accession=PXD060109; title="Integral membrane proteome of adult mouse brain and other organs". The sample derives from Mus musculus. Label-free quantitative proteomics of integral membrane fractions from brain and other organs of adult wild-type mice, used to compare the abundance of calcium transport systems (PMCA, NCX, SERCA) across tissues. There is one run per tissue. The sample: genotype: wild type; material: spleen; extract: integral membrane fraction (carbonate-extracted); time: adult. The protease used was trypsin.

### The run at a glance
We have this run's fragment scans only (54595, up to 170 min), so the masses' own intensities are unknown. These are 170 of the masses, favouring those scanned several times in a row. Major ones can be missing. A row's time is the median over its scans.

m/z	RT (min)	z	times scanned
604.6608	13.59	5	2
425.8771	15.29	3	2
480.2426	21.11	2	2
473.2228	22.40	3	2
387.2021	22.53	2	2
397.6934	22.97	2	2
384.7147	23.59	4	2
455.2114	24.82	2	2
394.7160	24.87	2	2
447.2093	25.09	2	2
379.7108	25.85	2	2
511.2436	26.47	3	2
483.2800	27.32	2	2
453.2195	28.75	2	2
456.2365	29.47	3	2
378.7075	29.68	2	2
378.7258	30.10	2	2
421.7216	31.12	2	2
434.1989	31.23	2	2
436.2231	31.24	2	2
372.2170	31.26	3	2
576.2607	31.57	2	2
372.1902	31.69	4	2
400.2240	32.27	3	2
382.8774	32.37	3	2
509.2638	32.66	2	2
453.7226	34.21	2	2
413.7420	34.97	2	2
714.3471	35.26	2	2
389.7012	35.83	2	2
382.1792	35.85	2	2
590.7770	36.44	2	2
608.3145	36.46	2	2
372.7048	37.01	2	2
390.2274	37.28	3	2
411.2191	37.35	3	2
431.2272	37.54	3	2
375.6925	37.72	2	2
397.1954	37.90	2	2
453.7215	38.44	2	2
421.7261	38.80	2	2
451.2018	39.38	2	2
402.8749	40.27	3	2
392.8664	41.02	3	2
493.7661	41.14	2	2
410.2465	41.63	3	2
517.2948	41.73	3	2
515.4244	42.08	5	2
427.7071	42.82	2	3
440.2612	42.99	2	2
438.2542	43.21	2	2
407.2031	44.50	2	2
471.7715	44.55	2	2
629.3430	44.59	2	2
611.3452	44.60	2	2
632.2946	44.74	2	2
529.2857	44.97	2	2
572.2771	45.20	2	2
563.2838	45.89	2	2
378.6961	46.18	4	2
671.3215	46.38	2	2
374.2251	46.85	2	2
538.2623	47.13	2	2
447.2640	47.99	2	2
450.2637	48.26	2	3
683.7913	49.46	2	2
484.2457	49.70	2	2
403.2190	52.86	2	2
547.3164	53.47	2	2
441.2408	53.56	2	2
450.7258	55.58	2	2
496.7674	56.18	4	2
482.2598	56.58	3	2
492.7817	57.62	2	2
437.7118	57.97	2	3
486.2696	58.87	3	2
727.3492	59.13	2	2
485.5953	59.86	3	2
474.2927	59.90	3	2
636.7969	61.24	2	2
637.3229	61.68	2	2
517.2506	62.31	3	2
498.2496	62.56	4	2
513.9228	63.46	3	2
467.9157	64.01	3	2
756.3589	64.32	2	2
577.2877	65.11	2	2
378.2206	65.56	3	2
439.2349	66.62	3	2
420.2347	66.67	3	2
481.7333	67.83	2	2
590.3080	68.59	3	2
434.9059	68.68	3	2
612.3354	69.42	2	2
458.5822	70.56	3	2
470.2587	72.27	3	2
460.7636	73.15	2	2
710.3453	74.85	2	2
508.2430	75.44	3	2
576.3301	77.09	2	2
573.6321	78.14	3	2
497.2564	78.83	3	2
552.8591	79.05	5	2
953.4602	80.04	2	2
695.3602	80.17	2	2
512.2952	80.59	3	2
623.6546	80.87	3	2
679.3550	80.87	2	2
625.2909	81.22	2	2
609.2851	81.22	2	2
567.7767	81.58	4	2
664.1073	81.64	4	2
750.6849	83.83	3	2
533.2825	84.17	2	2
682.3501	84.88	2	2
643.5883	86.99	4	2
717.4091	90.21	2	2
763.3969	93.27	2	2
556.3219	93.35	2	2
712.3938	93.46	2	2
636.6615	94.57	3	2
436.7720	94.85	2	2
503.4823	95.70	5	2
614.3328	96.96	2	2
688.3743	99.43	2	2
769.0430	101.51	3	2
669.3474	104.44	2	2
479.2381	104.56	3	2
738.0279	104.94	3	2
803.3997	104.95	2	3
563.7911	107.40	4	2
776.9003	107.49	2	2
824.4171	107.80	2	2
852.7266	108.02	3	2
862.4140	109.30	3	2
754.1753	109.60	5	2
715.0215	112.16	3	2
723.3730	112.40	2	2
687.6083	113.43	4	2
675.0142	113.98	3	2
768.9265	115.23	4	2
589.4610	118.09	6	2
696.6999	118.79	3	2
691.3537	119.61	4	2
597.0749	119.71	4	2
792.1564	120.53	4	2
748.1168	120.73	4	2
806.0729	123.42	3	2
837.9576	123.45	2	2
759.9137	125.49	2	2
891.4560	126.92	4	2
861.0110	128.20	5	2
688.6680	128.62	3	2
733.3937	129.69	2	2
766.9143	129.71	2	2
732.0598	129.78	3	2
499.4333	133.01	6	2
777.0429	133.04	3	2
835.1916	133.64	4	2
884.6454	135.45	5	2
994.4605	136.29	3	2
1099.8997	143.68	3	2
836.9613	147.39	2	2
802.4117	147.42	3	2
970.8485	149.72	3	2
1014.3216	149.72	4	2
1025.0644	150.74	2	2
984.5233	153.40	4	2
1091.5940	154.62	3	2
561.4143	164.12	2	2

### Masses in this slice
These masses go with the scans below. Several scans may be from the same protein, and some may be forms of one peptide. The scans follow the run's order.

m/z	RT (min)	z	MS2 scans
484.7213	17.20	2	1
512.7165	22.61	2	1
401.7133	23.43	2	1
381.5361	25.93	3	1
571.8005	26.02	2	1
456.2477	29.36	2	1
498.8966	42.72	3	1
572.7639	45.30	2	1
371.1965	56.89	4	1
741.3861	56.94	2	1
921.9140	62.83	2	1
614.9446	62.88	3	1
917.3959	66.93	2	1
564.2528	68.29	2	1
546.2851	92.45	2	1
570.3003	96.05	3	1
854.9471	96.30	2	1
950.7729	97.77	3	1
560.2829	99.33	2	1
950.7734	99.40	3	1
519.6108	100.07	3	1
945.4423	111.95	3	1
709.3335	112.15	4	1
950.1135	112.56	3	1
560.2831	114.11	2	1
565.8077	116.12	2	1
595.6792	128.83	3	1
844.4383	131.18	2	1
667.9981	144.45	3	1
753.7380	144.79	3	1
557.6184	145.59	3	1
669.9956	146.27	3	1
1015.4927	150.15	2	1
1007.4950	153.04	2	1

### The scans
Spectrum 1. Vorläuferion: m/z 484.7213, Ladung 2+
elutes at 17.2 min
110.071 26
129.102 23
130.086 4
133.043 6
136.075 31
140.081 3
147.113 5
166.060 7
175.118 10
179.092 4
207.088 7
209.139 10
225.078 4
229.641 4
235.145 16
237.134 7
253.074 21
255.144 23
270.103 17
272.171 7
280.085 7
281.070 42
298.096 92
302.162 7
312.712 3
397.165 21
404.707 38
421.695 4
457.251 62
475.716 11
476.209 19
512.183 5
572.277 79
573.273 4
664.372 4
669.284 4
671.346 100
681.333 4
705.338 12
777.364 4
Assignment: C[+57.0215]HVDGGAPR
Est. probability: 0.99
Alternative assignments: none
Peak labels:
H immonium	110.071
a1	133.043
y1	175.118
internal HV-28	209.139
internal HV	237.134
y2-17	255.144
a2	270.103
y2	272.171
b2-18	280.085
b2	298.096
b3	397.165
y8^2	404.707
y5	457.251
parent-18^2	475.716
parent-17^2	476.209
y6	572.277
y7	671.346

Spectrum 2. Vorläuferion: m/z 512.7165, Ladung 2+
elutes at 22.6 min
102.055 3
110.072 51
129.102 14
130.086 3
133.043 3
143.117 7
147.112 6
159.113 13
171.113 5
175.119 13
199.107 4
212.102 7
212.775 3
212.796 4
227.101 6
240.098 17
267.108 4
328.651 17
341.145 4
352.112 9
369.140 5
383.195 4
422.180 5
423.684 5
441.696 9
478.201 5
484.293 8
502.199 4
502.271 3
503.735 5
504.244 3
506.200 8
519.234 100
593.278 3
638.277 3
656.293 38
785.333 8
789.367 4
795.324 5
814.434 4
Assignment: [+27.9949]-NPEHPSC[+57.0215]R
Est. probability: 0.85
Alternative assignments: none
Peak labels:
E immonium	102.055
H immonium	110.072
C(cam) immonium	133.043
y1	175.119
internal PE-28	199.107
a2	212.102
internal PE	227.101
b2	240.098
internal EH	267.108
y5^2	328.651
a3	341.145
b3-17	352.112
b3	369.140
y3	422.180
y7^2	441.696
a4	478.201
b4	506.200
y4	519.234
y5-18	638.277
y5	656.293
y6	785.333

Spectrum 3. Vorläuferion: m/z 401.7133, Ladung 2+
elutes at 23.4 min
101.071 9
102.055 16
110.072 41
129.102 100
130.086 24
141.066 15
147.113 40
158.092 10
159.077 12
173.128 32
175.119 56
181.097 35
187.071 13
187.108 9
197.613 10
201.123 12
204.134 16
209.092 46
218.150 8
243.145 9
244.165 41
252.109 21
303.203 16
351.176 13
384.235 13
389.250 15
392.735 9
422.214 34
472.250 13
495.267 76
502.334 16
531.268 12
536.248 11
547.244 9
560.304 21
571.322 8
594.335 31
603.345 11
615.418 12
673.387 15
Assignment: [-17.0265]-QPVGGHPK
Est. probability: 0.99
Alternative assignments: none
Peak labels:
Q immonium	101.071
H immonium	110.072
y1-18	129.102
y1-17	130.086
y1	147.113
a2	181.097
b2	209.092
y2	244.165
internal GGH	252.109
internal VGGH	351.176
y5	495.267
y6	594.335

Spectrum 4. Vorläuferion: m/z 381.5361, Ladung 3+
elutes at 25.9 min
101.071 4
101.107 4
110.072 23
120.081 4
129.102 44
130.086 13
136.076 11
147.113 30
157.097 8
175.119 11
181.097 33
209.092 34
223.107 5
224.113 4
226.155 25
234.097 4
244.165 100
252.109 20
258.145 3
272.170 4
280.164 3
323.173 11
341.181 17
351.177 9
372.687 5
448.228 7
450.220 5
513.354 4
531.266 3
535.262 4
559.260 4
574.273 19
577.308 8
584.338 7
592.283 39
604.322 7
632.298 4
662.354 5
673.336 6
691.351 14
Relative to scan 3, the neutral mass is about 340.17 Da heavier. Shared peaks include that scan's b2, y1 and y2.
Assignment: [-17.0265]-QPVGGHPKDPK
Est. probability: 0.90
Alternative assignments: none
Peak labels:
Q immonium	101.071
K immonium	101.107
H immonium	110.072
y1-18	129.102
y1-17	130.086
y1	147.113
internal VG	157.097
a2	181.097
b2	209.092
y2-18	226.155
y2	244.165
internal GGH	252.109
a3	280.164
y3-18	341.181
internal VGGH	351.177
internal PVGGH	448.228
b9^2	450.220
a6	531.266
b6	559.260
y5	584.338

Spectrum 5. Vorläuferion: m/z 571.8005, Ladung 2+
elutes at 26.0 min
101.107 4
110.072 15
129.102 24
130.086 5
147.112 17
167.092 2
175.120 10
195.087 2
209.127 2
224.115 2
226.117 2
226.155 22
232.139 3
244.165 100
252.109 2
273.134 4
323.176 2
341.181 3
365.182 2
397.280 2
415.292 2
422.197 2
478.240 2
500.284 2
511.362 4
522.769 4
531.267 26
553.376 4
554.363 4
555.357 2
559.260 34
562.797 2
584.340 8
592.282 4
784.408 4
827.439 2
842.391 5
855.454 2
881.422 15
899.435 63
Same neutral mass as scan 4, at another charge and at about the same time. Shared peaks include that scan's b6, y1, y2 and y5.
Assignment: [-17.0265]-QPVGGHPKDPK
Est. probability: 0.99
Alternative assignments: none
Peak labels:
K immonium	101.107
H immonium	110.072
y1-18	129.102
y1-17	130.086
y1	147.112
internal GH-28	167.092
internal GH	195.087
y2-18	226.155
y2	244.165
internal GGH	252.109
y3-18	341.181
b4	365.182
internal HPKD	478.240
a6	531.267
b6	559.260
parent-18^2	562.797
y5	584.340
b8	784.408
b9-18	881.422
b9	899.435

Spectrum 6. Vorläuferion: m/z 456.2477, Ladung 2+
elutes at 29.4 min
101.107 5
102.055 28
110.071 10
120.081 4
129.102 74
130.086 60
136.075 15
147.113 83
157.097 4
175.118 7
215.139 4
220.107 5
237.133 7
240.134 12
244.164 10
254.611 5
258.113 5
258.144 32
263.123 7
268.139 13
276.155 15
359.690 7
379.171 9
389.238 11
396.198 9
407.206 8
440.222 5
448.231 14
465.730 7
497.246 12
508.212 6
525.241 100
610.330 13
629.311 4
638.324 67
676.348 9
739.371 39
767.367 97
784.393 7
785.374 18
Assignment: no peptide assigned

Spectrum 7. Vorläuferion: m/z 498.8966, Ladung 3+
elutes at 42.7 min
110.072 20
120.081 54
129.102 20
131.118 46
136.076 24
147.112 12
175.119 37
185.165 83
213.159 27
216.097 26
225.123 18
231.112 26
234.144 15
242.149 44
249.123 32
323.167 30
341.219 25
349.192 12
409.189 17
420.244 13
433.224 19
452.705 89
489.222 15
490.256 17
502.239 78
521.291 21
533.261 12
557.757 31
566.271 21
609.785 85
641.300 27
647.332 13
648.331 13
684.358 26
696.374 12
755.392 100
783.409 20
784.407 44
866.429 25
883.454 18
Assignment: EFSQVSGDRPGC[+57.0215]R
Est. probability: 0.99
Alternative assignments: none
Peak labels:
F immonium	120.081
y1	175.119
a2	249.123
y5^2	323.167
y7^2	409.189
y8^2	452.705
y4	489.222
y9^2	502.239
y10-17^2	557.757
y10^2	566.271
y11^2	609.785

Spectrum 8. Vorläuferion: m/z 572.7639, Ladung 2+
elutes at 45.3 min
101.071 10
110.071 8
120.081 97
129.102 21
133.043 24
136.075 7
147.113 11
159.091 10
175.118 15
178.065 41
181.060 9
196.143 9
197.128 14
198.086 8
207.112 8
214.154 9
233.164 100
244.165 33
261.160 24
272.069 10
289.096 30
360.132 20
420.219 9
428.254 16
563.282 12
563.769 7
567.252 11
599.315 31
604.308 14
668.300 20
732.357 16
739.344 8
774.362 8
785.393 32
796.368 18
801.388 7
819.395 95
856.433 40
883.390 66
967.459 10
Assignment: C[+57.0215]QAWGNPSPK
Est. probability: 0.99
Alternative assignments: none
Peak labels:
Q immonium	101.071
y1-18	129.102
a1	133.043
y1	147.113
W immonium	159.091
y2	244.165
b2-17	272.069
b2	289.096
b3	360.132
y4	428.254
y6	599.315
y7	785.393
y8	856.433
y9-17	967.459
Probable second peptide in the scan: LFSGATM[+15.9949]ASSR (2+, m/z 572.28): y1 175.118, b2 261.160, y4 420.219, y5 567.252, y6 668.300, y7 739.344, y9 883.390

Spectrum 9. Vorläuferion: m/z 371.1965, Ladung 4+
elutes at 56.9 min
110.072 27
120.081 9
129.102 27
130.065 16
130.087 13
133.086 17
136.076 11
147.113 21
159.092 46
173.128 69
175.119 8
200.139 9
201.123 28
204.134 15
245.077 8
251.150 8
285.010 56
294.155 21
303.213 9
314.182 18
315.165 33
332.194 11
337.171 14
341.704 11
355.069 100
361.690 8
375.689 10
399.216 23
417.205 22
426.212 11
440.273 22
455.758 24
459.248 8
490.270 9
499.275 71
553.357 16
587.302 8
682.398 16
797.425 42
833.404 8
Assignment: HLAHQYTWIQGK
Est. probability: 0.99
Alternative assignments: none
Peak labels:
H immonium	110.072
y1-18	129.102
y1-17	130.087
Y immonium	136.076
y1	147.113
W immonium	159.092
y2	204.134
b2	251.150
b5^2	294.155
y3-18	314.182
y3-17	315.165
y3	332.194
b6^2	375.689
b7-18^2	417.205
b7^2	426.212
b4	459.248
b5	587.302
b7-18	833.404
Probable second peptide in the scan: LSLDELHRK (3+, m/z 370.88): b2 201.123, y2 303.213, y3 440.273, y4 553.357, y5 682.398, y6 797.425

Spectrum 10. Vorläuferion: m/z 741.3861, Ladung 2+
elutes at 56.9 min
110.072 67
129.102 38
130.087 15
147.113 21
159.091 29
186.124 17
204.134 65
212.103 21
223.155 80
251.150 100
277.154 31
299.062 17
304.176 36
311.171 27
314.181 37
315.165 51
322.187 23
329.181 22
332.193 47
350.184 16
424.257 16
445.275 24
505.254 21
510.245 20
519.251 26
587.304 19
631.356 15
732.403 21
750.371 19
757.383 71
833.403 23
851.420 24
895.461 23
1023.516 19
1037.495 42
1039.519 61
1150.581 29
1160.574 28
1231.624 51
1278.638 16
The same neutral mass as scan 9, at another charge and at about the same time. The peaks in common include scan 9's b2, b5, y1, y2 and y3.
Assignment: HLAHQYTWIQGK
Est. probability: 0.99
Alternative assignments: none
Peak labels:
H immonium	110.072
y1-18	129.102
y1-17	130.087
y1	147.113
W immonium	159.091
y2-18	186.124
y2	204.134
a2	223.155
b2	251.150
b3-18	304.176
y3-18	314.181
y3-17	315.165
b3	322.187
y3	332.193
y4	445.275
b8-18^2	510.245
b8^2	519.251
b5	587.304
y5	631.356
y6	732.403
b6	750.371
b7-18	833.403
b7	851.420
y7	895.461
y8	1023.516
b8	1037.495
b9	1150.581
y9	1160.574
y10	1231.624
b10	1278.638

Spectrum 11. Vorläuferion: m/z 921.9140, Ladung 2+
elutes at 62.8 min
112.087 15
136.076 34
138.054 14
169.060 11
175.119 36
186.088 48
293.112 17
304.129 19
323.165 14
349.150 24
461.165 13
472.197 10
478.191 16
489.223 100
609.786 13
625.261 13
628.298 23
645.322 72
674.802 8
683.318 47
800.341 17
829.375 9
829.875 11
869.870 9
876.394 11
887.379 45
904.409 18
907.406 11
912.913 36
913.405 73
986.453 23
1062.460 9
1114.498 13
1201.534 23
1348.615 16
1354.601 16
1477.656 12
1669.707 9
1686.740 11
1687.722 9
Relative to scan 7, this peptide measures about 348.15 Da heavier. Recurring here: scan 7's y1, y4 and y11^2.
Assignment: ANYEFSQVSGDRPGC[+57.0215]R
Est. probability: 0.99
Alternative assignments: none
Peak labels:
R-17 immonium	112.087
Y immonium	136.076
b2-17	169.060
y1	175.119
b2	186.088
internal YE	293.112
b3	349.150
b4-17	461.165
y4-17	472.197
b4	478.191
y4	489.223
y11^2	609.786
b5	625.261
y5-17	628.298
y5	645.322
y12-17^2	674.802
y12^2	683.318
y7-17	800.341
y14^2	829.375
y14^2 iso1	829.875
y8-17	887.379
y8	904.409
parent-18^2	912.913
parent-17^2	913.405
y9-17	986.453
y10-17	1114.498
y11-17	1201.534
y12-17	1348.615
b12	1354.601
y13-17	1477.656

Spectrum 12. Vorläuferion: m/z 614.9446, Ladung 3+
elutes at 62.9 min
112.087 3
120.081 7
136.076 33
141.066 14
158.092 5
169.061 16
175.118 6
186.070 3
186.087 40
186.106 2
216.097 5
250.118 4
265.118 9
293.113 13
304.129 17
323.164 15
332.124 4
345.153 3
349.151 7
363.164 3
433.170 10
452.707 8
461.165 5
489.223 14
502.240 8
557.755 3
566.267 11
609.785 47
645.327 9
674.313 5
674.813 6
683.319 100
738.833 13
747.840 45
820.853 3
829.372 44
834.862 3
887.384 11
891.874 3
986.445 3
Same neutral mass as scan 11, at another charge and at about the same time. Shared peaks include that scan's b2, b3, y1, y4, y5, y11^2, y12^2 and y14^2.
Assignment: ANYEFSQVSGDRPGC[+57.0215]R
Est. probability: 0.99
Alternative assignments: none
Peak labels:
R-17 immonium	112.087
F immonium	120.081
Y immonium	136.076
a2	158.092
b2-17	169.061
y1	175.118
b2	186.087
internal SQ	216.097
internal YE-28	265.118
internal YE	293.113
y5^2	323.164
b3-17	332.124
internal FSQ-18	345.153
b3	349.151
internal FSQ	363.164
y8^2	452.707
b4-17	461.165
y4	489.223
y9^2	502.240
y10-17^2	557.755
y10^2	566.267
y11^2	609.785
y5	645.327
y12-18^2	674.313
y12-17^2	674.813
y12^2	683.319
y13-18^2	738.833
y13^2	747.840
y14-17^2	820.853
y14^2	829.372
b15^2	834.862
y8-17	887.384
y9-17	986.445

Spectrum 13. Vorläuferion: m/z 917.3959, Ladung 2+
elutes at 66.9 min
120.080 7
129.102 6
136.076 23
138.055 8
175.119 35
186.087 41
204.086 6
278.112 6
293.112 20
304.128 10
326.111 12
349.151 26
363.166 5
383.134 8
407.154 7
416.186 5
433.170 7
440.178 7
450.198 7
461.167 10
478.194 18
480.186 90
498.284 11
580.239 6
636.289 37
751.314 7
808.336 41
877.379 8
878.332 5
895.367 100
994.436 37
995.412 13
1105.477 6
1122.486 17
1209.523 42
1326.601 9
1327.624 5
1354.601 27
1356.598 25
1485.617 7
Compared with scan 12, this peptide measures about 9.03 Da lighter. Shared peaks include that scan's b2, b3 and y1. Shifted by that mass: scan 12's y4 to 480.186, y5 to 636.289.
Assignment: ANYEFSQVSGDRPGC[+47.9847]R
Est. probability: 0.90
Alternative assignments: none
Peak labels:
F immonium	120.080
Y immonium	136.076
y1	175.119
b2	186.087
internal NY	278.112
internal YE	293.112
y2	326.111
b3	349.151
internal FSQ	363.166
y3	383.134
internal NYE	407.154
internal SGDR	416.186
internal YEF	440.178
a4	450.198
b4-17	461.167
b4	478.194
y4	480.186
y5	636.289
y6	751.314
y7	808.336
y8	895.367
y9	994.436
y10-17	1105.477
y10	1122.486
y11	1209.523
a12	1326.601
b12	1354.601
y12	1356.598

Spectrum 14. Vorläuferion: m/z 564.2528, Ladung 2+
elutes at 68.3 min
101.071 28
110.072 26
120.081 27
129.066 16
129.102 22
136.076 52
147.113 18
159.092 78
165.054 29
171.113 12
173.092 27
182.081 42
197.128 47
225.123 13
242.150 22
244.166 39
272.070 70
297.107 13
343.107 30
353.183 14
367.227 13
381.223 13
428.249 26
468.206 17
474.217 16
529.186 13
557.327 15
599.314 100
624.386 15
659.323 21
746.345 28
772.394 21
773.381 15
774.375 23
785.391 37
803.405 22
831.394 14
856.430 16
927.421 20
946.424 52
Compared with scan 8, this peptide measures about 17.02 Da lighter. Recurring here: that scan's y1, y2, y4, y6, y7 and y8. Shifted by that mass: scan 8's b2 to 272.070, b3 to 343.107.
Assignment: C[+57.0215]Q[-17.0265]AWGNPSPK
Est. probability: 0.90
Alternative assignments: none
Peak labels:
y1-18	129.102
y1	147.113
W immonium	159.092
y2	244.166
b2	272.070
b3	343.107
y4	428.249
b4	529.186
y6	599.314
y7	785.391
y8	856.430

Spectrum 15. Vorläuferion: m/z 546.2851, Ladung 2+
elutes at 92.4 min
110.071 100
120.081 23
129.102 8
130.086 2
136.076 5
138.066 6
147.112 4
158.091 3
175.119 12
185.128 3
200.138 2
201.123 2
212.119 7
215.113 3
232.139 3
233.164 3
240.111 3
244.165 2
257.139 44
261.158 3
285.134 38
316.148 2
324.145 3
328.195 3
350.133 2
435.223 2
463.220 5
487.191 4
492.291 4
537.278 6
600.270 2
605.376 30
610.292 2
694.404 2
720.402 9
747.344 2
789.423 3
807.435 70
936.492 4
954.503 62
Assignment: HFSDIFLGR
Est. probability: 0.99
Alternative assignments: none
Peak labels:
H immonium	110.071
F immonium	120.081
y1-17	158.091
y1	175.119
y2-17	215.113
y2	232.139
internal IF-28	233.164
a2	257.139
internal IF	261.158
b2	285.134
internal SDI	316.148
y3-17	328.195
internal FSD	350.133
internal FSDI	463.220
b4	487.191
y4	492.291
parent-18^2	537.278
y5	605.376
y6	720.402
b6	747.344
y7-18	789.423
y7	807.435
y8-18	936.492
y8	954.503

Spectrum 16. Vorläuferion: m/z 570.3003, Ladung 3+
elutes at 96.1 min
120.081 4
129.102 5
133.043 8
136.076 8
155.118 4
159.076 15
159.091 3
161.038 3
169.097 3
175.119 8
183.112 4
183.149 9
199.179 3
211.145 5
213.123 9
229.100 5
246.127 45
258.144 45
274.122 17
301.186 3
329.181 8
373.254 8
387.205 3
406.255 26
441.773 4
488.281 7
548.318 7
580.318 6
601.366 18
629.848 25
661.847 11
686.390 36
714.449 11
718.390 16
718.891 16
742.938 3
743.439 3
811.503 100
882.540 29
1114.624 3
Assignment: C[+57.0215]LIYTQILRPEM[+15.9949]R
Est. probability: 0.90
Alternative assignments: none
Peak labels:
a1	133.043
Y immonium	136.076
y1	175.119
a2	246.127
b2	274.122
b3	387.205
y9-64^2	548.318
y9^2	580.318
b10^2	629.848
y10^2	661.847
y11-64^2	686.390
y11^2	718.390
y11^2 iso1	718.891
Probable second peptide in the scan: TGVAPIIDVVR (2+, m/z 570.34): b2 159.076, b3 258.144, b4 329.181, y3 373.254, y4 488.281, y5 601.366, y6 714.449, y7 811.503, y8 882.540

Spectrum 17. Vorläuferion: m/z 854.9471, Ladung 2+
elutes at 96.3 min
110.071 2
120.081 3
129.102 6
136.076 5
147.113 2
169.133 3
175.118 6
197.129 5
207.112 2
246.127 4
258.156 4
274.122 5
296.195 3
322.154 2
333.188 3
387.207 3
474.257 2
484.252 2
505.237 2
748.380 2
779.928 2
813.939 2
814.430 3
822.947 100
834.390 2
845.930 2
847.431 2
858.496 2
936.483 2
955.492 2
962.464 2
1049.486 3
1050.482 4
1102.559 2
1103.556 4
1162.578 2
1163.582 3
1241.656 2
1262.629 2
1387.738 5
Same neutral mass as scan 16, in a different charge state and at about the same time. Recurring here: that scan's b2, b3 and y1.
Assignment: C[+57.0215]LIYTQILRPEM[+15.9949]R
Est. probability: 0.90
Alternative assignments: none
Peak labels:
Y immonium	136.076
y1	175.118
a2	246.127
y2-64	258.156
b2	274.122
y2	322.154
b3	387.207
y4-64	484.252
parent-64^2	822.947
b10-17	1241.656
b11	1387.738

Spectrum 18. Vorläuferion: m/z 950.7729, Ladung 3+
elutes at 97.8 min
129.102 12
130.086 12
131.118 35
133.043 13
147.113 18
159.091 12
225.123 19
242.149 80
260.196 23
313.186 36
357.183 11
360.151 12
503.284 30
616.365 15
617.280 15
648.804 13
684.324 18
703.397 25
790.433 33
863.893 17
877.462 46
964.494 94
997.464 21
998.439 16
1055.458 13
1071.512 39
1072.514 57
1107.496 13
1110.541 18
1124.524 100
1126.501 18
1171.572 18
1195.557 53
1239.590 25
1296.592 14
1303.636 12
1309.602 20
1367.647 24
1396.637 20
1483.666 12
Assignment: LQAWVM[+15.9949]HDIEGASSNAC[+57.0215]SSSSLNELK
Est. probability: 0.99
Alternative assignments: none
Peak labels:
y1-18	129.102
y1-17	130.086
C(cam) immonium	133.043
y1	147.113
W immonium	159.091
b2-17	225.123
b2	242.149
y2	260.196
b3	313.186
internal ASSN	360.151
y4	503.284
y5	616.365
b11^2	648.804
b12^2	684.324
y6	703.397
y7	790.433
b16^2	863.893
y8	877.462
y9	964.494
b8	997.464
y10-17	1107.496
b9	1110.541
y10	1124.524
y11	1195.557
b10	1239.590
b11	1296.592
b12-64	1303.636
y12	1309.602
b12	1367.647
y13	1396.637
y14	1483.666

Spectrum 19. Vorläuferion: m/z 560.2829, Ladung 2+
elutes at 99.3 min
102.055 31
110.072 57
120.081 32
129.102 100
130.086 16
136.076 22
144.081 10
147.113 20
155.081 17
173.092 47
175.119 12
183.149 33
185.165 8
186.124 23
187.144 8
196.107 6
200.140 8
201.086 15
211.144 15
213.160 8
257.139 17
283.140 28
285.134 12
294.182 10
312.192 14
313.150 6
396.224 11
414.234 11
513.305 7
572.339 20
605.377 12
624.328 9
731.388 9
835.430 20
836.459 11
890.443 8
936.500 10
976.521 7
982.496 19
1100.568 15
Against scan 15, this peptide measures about 28.00 Da heavier. The peaks in common include scan 15's b2, y1 and y5. Moved by the same mass: scan 15's y7 to 835.430, y8 to 982.496.
Assignment: HFS[+27.9949]DIFLGR
Est. probability: 0.70
Alternative assignments: none
Peak labels:
H immonium	110.072
F immonium	120.081
y1	175.119
a2	257.139
b2	285.134
y5	605.377
y7	835.430
y8	982.496

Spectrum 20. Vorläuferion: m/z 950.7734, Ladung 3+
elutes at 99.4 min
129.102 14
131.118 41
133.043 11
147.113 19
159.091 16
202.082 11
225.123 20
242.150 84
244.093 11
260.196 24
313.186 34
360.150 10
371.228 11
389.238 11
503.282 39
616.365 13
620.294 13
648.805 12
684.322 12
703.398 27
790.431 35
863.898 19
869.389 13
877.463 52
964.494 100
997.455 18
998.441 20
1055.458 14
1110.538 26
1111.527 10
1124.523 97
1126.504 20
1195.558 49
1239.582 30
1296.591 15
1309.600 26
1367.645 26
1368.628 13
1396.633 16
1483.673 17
The same precursor as scan 18, but 2 min later. The peaks in common include scan 18's y7, y8, y9, y10, y11, y12, y13 and y14.
Assignment: LQAWVM[+15.9949]HDIEGASSNAC[+57.0215]SSSSLNELK
Est. probability: 0.99
Alternative assignments: none
Peak labels:
y1-18	129.102
C(cam) immonium	133.043
y1	147.113
W immonium	159.091
internal SN	202.082
b2-17	225.123
b2	242.150
internal NE	244.093
y2	260.196
b3	313.186
internal ASSN	360.150
y3-18	371.228
y3	389.238
y4	503.282
y5	616.365
b10^2	620.294
b11^2	648.805
b12^2	684.322
y6	703.398
y7	790.431
b16^2	863.898
y8	877.463
y9	964.494
b8	997.455
b9	1110.538
y10	1124.523
y11	1195.558
b10	1239.582
b11	1296.591
y12	1309.600
b12	1367.645
y13	1396.633
y14	1483.673

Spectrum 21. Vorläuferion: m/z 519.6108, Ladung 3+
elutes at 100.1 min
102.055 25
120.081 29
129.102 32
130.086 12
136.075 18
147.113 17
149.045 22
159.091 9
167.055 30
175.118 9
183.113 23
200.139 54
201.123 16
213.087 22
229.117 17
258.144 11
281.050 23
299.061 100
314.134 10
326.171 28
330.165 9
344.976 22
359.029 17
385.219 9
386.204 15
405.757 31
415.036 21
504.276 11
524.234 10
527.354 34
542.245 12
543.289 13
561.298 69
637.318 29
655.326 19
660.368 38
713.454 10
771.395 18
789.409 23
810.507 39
Assignment: LDTPDLLEVGTQQK
Est. probability: 0.99
Alternative assignments: none
Peak labels:
E immonium	102.055
y1-18	129.102
y1-17	130.086
y1	147.113
a2	201.123
b2	229.117
y2-17	258.144
internal DTP	314.134
internal PDL	326.171
b3	330.165
y3-18	385.219
y3-17	386.204
y4	504.276
b5-18	524.234
b5	542.245
y5-18	543.289
y5	561.298
b6-18	637.318
b6	655.326
y6	660.368
y7-18	771.395
y7	789.409

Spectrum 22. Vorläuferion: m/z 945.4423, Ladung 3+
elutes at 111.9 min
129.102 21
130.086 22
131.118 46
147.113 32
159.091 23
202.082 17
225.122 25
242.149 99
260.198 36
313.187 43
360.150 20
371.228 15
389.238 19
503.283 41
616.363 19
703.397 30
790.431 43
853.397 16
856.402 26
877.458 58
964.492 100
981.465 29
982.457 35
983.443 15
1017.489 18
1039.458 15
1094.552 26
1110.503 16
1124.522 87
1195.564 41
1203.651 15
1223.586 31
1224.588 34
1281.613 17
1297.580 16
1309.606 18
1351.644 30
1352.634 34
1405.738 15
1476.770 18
Relative to scan 18, this peptide measures about 15.99 Da lighter. Shared peaks include scan 18's y5, y6, y7, y8, y9, y10, y11 and y12. Shifted by that mass: that scan's b8 to 981.465, b9 to 1094.552, b10 to 1223.586, b12 to 1351.644.
Assignment: LQAWVMHDIEGASSNAC[+57.0215]SSSSLNELK
Est. probability: 0.99
Alternative assignments: none
Peak labels:
y1-18	129.102
y1-17	130.086
y1	147.113
W immonium	159.091
internal SN	202.082
b2-17	225.122
b2	242.149
y2	260.198
b3	313.187
internal ASSN	360.150
y3-18	371.228
y3	389.238
y4	503.283
y5	616.363
y6	703.397
y7	790.431
y8	877.458
y9	964.492
b8	981.465
b9	1094.552
y10	1124.522
y11	1195.564
b10	1223.586
b10 iso1	1224.588
y12	1309.606
b12	1351.644

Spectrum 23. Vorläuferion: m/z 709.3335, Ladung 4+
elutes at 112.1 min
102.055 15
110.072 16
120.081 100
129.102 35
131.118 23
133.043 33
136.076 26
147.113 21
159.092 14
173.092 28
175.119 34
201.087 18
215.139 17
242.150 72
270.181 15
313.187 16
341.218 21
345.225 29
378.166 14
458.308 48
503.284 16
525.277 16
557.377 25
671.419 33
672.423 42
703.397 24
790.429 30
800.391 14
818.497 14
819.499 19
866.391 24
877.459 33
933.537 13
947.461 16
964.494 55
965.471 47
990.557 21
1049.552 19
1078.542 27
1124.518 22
The same neutral mass as scan 22, at another charge and at about the same time. Recurring here: scan 22's b3, y1, y4, y6, y7, y8, y9 and y10.
Assignment: LQAWVMHDIEGASSNAC[+57.0215]SSSSLNELK
Est. probability: 0.90
Alternative assignments: none
Peak labels:
E immonium	102.055
H immonium	110.072
y1-18	129.102
C(cam) immonium	133.043
y1	147.113
W immonium	159.092
b2	242.150
b3	313.187
y4	503.284
y6	703.397
y7	790.429
y8	877.459
y9-17	947.461
y9	964.494
y10	1124.518
Probable second peptide in the scan: AENQKLDFSTGNFNVLAVR (3+, m/z 708.37): y1 175.119, b2 201.087, y3 345.225, y4 458.308, y5 557.377, y6 671.419

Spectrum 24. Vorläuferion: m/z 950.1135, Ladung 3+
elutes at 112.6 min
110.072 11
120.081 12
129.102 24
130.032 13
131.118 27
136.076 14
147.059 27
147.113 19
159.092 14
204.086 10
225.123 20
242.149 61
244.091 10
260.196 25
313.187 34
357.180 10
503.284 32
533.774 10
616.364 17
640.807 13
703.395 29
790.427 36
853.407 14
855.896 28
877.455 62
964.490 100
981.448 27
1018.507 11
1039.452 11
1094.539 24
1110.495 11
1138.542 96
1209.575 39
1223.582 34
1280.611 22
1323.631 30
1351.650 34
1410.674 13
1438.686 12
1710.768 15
Against scan 22, the neutral mass is about 14.01 Da heavier. Shared peaks include scan 22's y1, y2, y4, y5, y6, y7, y8 and y9. Moved by the same mass: scan 22's y10 to 1138.542, y11 to 1209.575, y12 to 1323.631.
Assignment: LQAWVMHDIEGASSNAC[+71.0371]SSSSLNELK
Est. probability: 0.90
Alternative assignments: none
Peak labels:
H immonium	110.072
y1-18	129.102
y1	147.113
W immonium	159.092
b2-17	225.123
b2	242.149
internal NE	244.091
y2	260.196
b3	313.187
y4	503.284
y5	616.364
b11^2	640.807
y6	703.395
y7	790.427
b16^2	855.896
y8	877.455
y9	964.490
b8	981.448
b9	1094.539
y10	1138.542
y11	1209.575
b10	1223.582
b11	1280.611
y12	1323.631
b12	1351.650
y13	1410.674
b13	1438.686
b16	1710.768

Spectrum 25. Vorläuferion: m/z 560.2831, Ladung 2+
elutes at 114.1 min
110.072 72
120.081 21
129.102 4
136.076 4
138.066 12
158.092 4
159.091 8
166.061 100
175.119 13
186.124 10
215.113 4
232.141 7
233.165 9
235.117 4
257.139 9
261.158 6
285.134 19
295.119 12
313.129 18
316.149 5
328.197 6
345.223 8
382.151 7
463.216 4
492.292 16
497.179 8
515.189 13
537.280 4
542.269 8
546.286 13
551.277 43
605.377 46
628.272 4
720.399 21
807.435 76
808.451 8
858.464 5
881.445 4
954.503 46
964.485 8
Against scan 15, this peptide measures about 28.00 Da heavier. Shared peaks include that scan's y1, y2, y4, y5, y6, y7 and y8. Shifted by that mass: that scan's b2 to 313.129, b4 to 515.189.
Assignment: [+27.9949]-HFSDIFLGR
Est. probability: 0.90
Alternative assignments: none
Peak labels:
H immonium	110.072
F immonium	120.081
a1	138.066
y1-17	158.092
b1	166.061
y1	175.119
y2-17	215.113
y2	232.141
internal IF-28	233.165
internal IF	261.158
a2	285.134
b2-18	295.119
b2	313.129
internal SDI	316.149
y3-17	328.197
y3	345.223
b3-18	382.151
internal FSDI	463.216
y4	492.292
b4-18	497.179
b4	515.189
parent-18^2	551.277
y5	605.377
b5	628.272
y6	720.399
y7	807.435
y8	954.503

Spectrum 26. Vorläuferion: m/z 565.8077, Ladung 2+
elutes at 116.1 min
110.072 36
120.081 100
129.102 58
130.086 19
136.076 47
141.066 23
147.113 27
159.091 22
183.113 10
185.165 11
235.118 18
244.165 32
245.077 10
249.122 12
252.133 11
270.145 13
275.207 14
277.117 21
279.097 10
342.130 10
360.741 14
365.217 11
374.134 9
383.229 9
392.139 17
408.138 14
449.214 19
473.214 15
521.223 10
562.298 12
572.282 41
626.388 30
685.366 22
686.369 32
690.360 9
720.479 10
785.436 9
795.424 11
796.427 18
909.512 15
Assignment: [+27.9949]-TFDLPATIPK
Est. probability: 0.60
Alternative assignments: T[+27.9949]FDLPATIPK (0.25)
Peak labels for the first candidate:
F immonium	120.081
y1-18	129.102
y1-17	130.086
y1	147.113
y2	244.165
a2	249.122
internal PAT-18	252.133
internal PAT	270.145
b2	277.117
b3-18	374.134
internal LPAT	383.229
y6	626.388

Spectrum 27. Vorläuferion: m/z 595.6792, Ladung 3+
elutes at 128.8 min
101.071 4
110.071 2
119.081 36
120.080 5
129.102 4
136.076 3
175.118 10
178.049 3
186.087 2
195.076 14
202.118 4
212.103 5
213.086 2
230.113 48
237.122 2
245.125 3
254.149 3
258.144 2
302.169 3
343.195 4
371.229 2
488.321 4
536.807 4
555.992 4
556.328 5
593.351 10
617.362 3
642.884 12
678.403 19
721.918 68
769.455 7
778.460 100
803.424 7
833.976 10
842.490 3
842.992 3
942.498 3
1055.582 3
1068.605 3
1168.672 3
Assignment: TQLSAVLLRGEEILSR
Est. probability: 0.99
Alternative assignments: none
Peak labels:
Q immonium	101.071
y1	175.118
a2	202.118
b2-18	212.103
b2-17	213.086
b2	230.113
y2-17	245.125
internal SAV	258.144
b3	343.195
internal LSAV	371.229
y4	488.321
y9^2	536.807
y10^2	593.351
y5	617.362
y11^2	642.884
y12^2	678.403
y13^2	721.918
y14-18^2	769.455
y14^2	778.460
y7	803.424
y15-17^2	833.976
y15^2	842.490
y15^2 iso1	842.992
y8-17	942.498
y9-17	1055.582
b11	1168.672

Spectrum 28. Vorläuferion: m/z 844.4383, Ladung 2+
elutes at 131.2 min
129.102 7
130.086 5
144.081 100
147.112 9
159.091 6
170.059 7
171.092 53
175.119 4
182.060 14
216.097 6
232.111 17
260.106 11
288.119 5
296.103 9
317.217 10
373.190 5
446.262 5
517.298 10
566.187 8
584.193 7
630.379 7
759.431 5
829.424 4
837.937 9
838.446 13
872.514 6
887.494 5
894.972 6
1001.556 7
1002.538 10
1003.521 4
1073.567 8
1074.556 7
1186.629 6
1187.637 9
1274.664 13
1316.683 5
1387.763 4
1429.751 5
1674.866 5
Assignment: C[+57.0215]VLELADQILETQR
Est. probability: 0.99
Alternative assignments: none
Peak labels:
y1	175.119
a2	232.111
b2	260.106
b3	373.190
y6	759.431
y7	887.494
y8	1002.538
y9	1073.567
y10	1186.629
y10 iso1	1187.637

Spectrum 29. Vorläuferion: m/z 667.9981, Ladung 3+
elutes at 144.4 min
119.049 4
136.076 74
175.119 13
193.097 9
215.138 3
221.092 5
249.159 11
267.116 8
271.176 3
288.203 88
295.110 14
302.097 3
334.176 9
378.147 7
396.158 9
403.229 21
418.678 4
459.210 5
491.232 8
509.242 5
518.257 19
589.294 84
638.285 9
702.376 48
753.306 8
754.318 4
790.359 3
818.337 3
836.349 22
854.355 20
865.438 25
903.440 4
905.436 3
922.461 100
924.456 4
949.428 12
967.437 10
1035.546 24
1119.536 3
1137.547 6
Assignment: M[+15.9949]FTLEDTLLGYIADDLR
Est. probability: 0.99
Alternative assignments: none
Peak labels:
Y immonium	136.076
y1	175.119
internal GY-28	193.097
internal TL	215.138
internal GY	221.092
a2	267.116
y2-17	271.176
y2	288.203
b2	295.110
internal ADD	302.097
internal LGY	334.176
b3-18	378.147
b3	396.158
y3	403.229
internal TLED	459.210
b4-18	491.232
b4	509.242
y4	518.257
y5	589.294
b5	638.285
y6	702.376
b6	753.306
b7-64	790.359
b7-18	836.349
b7	854.355
y7	865.438
b8-64	903.440
y8-17	905.436
y8	922.461
b8-18	949.428
b8	967.437
y9	1035.546
b10-18	1119.536
b10	1137.547

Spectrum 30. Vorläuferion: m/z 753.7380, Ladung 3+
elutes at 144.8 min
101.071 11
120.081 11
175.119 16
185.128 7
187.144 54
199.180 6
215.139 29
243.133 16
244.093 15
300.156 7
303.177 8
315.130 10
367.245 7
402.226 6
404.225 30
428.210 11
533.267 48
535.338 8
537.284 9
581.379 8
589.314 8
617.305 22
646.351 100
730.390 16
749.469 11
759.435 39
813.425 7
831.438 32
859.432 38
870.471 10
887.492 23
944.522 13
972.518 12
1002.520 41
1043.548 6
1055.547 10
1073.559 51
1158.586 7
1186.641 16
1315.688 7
Relative to scan 28, the neutral mass is about 571.33 Da heavier. Shared peaks include scan 28's y1, y6, y7 and y8. Shifted by that mass: scan 28's b2 to 831.438 (b7 here), b3 to 944.522 (b8 here).
Assignment: TLPLRC[+47.9847]VLELADQILETQR
Est. probability: 0.85
Alternative assignments: none
Peak labels:
Q immonium	101.071
y1	175.119
internal LA	185.128
a2	187.144
b2	215.139
internal LE	243.133
internal DQ	244.093
internal LAD	300.156
y2	303.177
internal ADQ	315.130
internal PLR	367.245
y3	404.225
y4	533.267
b9^2	537.284
b5	581.379
internal PLRC[+47.9847]V	617.305
y5	646.351
internal PLRC[+47.9847]VL	730.390
y6	759.435
b7-18	813.425
b7	831.438
y7-17	870.471
y7	887.492
b8	944.522
y8	1002.520
b9-18	1055.547
b9	1073.559
b10	1186.641
y11	1315.688

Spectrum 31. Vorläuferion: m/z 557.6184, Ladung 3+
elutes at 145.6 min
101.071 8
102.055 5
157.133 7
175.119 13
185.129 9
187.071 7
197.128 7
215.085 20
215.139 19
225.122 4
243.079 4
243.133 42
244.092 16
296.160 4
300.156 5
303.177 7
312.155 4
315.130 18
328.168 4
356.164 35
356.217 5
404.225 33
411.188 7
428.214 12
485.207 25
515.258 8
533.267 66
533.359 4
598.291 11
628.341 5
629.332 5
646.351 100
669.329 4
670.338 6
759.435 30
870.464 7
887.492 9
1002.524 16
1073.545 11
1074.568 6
Against scan 28, the neutral mass is about 17.03 Da lighter. Shared peaks include scan 28's y1, y6, y7 and y8. Shifted by that mass: that scan's b2 to 243.079, b3 to 356.164.
Assignment: C[+39.9949]VLELADQILETQR
Est. probability: 0.75
Alternative assignments: none
Peak labels:
Q immonium	101.071
E immonium	102.055
internal LA-28	157.133
y1	175.119
internal LA	185.129
internal AD	187.071
a2	215.085
internal LE-28	215.139
internal LE-18	225.122
b2	243.079
internal LE	243.133
internal DQ	244.092
internal LAD	300.156
y2	303.177
internal ADQ	315.130
a3	328.168
b3	356.164
internal LEL	356.217
y3	404.225
internal LADQ	428.214
b4	485.207
y4-18	515.258
y4	533.267
b5	598.291
y5-18	628.341
y5	646.351
b6	669.329
y6	759.435
y7-17	870.464
y7	887.492
y8	1002.524

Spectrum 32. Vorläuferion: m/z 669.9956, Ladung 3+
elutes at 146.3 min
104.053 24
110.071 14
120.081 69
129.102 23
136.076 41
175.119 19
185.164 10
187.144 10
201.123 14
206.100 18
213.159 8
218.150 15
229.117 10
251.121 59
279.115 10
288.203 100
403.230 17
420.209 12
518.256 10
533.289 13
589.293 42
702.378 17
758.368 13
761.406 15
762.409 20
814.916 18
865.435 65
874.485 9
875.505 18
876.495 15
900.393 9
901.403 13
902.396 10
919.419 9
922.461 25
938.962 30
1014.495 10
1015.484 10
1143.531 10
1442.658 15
Compared with scan 29, this peptide measures about 5.99 Da heavier. The peaks in common include that scan's y1, y2, y3, y4, y5, y6, y7 and y8. Shifted by that mass: that scan's b10 to 1143.531.
Assignment: MFTLEDTLLGYIADDLR, carrying a sodium ion in place of a proton (+21.982 Da) at an undetermined site
Est. probability: 0.90
Alternative assignments: none
Peak labels:
M immonium	104.053
F immonium	120.081
Y immonium	136.076
y1	175.119
internal DL-28	201.123
internal DL	229.117
a2	251.121
b2	279.115
y2	288.203
y3	403.230
y4	518.256
y5	589.293
y6	702.378
y13^2	758.368
y14^2	814.916
y7	865.435
y8	922.461
y16^2	938.962
b10	1143.531

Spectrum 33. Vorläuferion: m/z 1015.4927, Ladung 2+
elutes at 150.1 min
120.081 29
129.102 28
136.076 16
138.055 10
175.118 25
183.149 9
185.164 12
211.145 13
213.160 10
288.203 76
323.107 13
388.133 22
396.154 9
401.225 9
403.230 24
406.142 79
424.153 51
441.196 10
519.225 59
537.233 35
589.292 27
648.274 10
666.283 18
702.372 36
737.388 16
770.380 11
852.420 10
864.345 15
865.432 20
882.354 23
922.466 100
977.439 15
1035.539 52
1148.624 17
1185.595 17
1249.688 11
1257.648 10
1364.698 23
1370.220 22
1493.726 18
Relative to scan 29, this peptide measures about 28.00 Da heavier. Recurring here: scan 29's y1, y2, y3, y5, y6, y7, y8 and y9. Moved by the same mass: that scan's b2 to 323.107, b3 to 424.153, b4 to 537.233, b5 to 666.283, b7 to 882.354.
Assignment: [+27.9949]-M[+15.9949]FTLEDTLLGYIADDLR
Est. probability: 0.90
Alternative assignments: none
Peak labels:
F immonium	120.081
Y immonium	136.076
y1	175.118
y2	288.203
b2	323.107
a3	396.154
y3	403.230
b3-18	406.142
b3	424.153
b4-18	519.225
b4	537.233
y5	589.292
b5-18	648.274
b5	666.283
y6	702.372
b7-18	864.345
y7	865.432
b7	882.354
y8	922.466
b8-18	977.439
y9	1035.539
y10	1148.624
y11	1249.688
y12	1364.698
y13	1493.726

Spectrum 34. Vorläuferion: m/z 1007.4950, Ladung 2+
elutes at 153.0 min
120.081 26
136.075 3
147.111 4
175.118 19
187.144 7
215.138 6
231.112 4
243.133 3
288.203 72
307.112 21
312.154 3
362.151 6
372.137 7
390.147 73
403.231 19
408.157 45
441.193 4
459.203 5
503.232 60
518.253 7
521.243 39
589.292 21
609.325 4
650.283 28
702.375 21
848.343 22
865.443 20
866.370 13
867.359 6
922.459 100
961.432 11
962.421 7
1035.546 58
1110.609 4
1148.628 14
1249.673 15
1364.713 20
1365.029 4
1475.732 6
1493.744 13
Relative to scan 33, this peptide measures about 16.00 Da lighter. Recurring here: that scan's y6, y7, y8, y9, y10, y11, y12 and y13. Moved by the same mass: that scan's b2 to 307.112, b3 to 408.157, b4 to 521.243, b5 to 650.283.
Assignment: [+27.9949]-MFTLEDTLLGYIADDLR
Est. probability: 0.90
Alternative assignments: none
Peak labels:
F immonium	120.081
Y immonium	136.075
y1	175.118
internal TL-28	187.144
internal TL	215.138
internal LE	243.133
y2	288.203
b2	307.112
b3-18	390.147
y3	403.231
b3	408.157
b4-18	503.232
y4	518.253
b4	521.243
y5	589.292
b5	650.283
y6	702.375
b7-18	848.343
y7	865.443
y8	922.459
b8-18	961.432
y9	1035.546
y10	1148.628
y11	1249.673
y12	1364.713
y13-18	1475.732
y13	1493.744

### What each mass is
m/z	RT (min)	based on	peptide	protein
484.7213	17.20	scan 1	C[+57.0215]HVDGGAPR	Icam1
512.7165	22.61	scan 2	[+27.9949]-NPEHPSC[+57.0215]R	Cd38
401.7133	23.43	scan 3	[-17.0265]-QPVGGHPK	Icam1
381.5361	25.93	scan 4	[-17.0265]-QPVGGHPKDPK	Icam1
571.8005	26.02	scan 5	[-17.0265]-QPVGGHPKDPK	Icam1
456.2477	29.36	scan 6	no label	-
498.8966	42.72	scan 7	EFSQVSGDRPGC[+57.0215]R	Cd38
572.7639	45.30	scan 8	C[+57.0215]QAWGNPSPK	Icam1
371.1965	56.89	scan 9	HLAHQYTWIQGK	Cd38
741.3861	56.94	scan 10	HLAHQYTWIQGK	Cd38
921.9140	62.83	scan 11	ANYEFSQVSGDRPGC[+57.0215]R	Cd38
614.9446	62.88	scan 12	ANYEFSQVSGDRPGC[+57.0215]R	Cd38
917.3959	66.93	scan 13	ANYEFSQVSGDRPGC[+47.9847]R	Cd38
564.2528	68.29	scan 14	C[+57.0215]Q[-17.0265]AWGNPSPK	Icam1
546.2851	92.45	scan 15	HFSDIFLGR	Cd38
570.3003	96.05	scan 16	C[+57.0215]LIYTQILRPEM[+15.9949]R	Cd38
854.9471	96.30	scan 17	C[+57.0215]LIYTQILRPEM[+15.9949]R	Cd38
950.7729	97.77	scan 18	LQAWVM[+15.9949]HDIEGASSNAC[+57.0215]SSSSLNELK	Cd38
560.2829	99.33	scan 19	HFS[+27.9949]DIFLGR (uncertain)	Cd38, if the peptide is right
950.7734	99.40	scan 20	LQAWVM[+15.9949]HDIEGASSNAC[+57.0215]SSSSLNELK	Cd38
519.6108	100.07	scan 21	LDTPDLLEVGTQQK	Icam1
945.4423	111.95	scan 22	LQAWVMHDIEGASSNAC[+57.0215]SSSSLNELK	Cd38
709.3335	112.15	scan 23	LQAWVMHDIEGASSNAC[+57.0215]SSSSLNELK	Cd38
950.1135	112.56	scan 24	LQAWVMHDIEGASSNAC[+71.0371]SSSSLNELK	Cd38
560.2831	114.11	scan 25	[+27.9949]-HFSDIFLGR	Cd38
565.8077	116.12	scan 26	[+27.9949]-TFDLPATIPK (uncertain)	Icam1, if the peptide is right
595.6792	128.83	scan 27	TQLSAVLLRGEEILSR	Icam1
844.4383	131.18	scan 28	C[+57.0215]VLELADQILETQR	Icam1
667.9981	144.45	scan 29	M[+15.9949]FTLEDTLLGYIADDLR	Cd38
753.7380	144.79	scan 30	TLPLRC[+47.9847]VLELADQILETQR	Icam1
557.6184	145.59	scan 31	C[+39.9949]VLELADQILETQR (uncertain)	Icam1, if the peptide is right
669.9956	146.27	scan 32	MFTLEDTLLGYIADDLR and a sodium ion in place of a proton (+21.982 Da), position not fixed by the fragments	Cd38
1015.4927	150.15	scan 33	[+27.9949]-M[+15.9949]FTLEDTLLGYIADDLR	Cd38
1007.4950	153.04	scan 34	[+27.9949]-MFTLEDTLLGYIADDLR	Cd38

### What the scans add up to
- Scans 1, 3, 4, 5, 8, 14, 21, 27, 28 and 30: 8 peptides of Intercellular adhesion molecule 1 (Icam1, P13597). These scans cover residues 134-169, 223-236, 287-305 and 422-431 of its 537 residues. Scans 26 and 31 may belong here too.
- Scans 2, 7, 9, 10, 11, 12, 13, 15, 16, 17, 18, 20, 22, 23, 24, 25, 29, 32, 33 and 34: 8 peptides of ADP-ribosyl cyclase/cyclic ADP-ribose hydrolase 1 (Cd38, P56528). These scans cover residues 2-17, 61-82, 134-162, 242-267 and 294-301 of its 304 residues. Scan 19 may belong here too.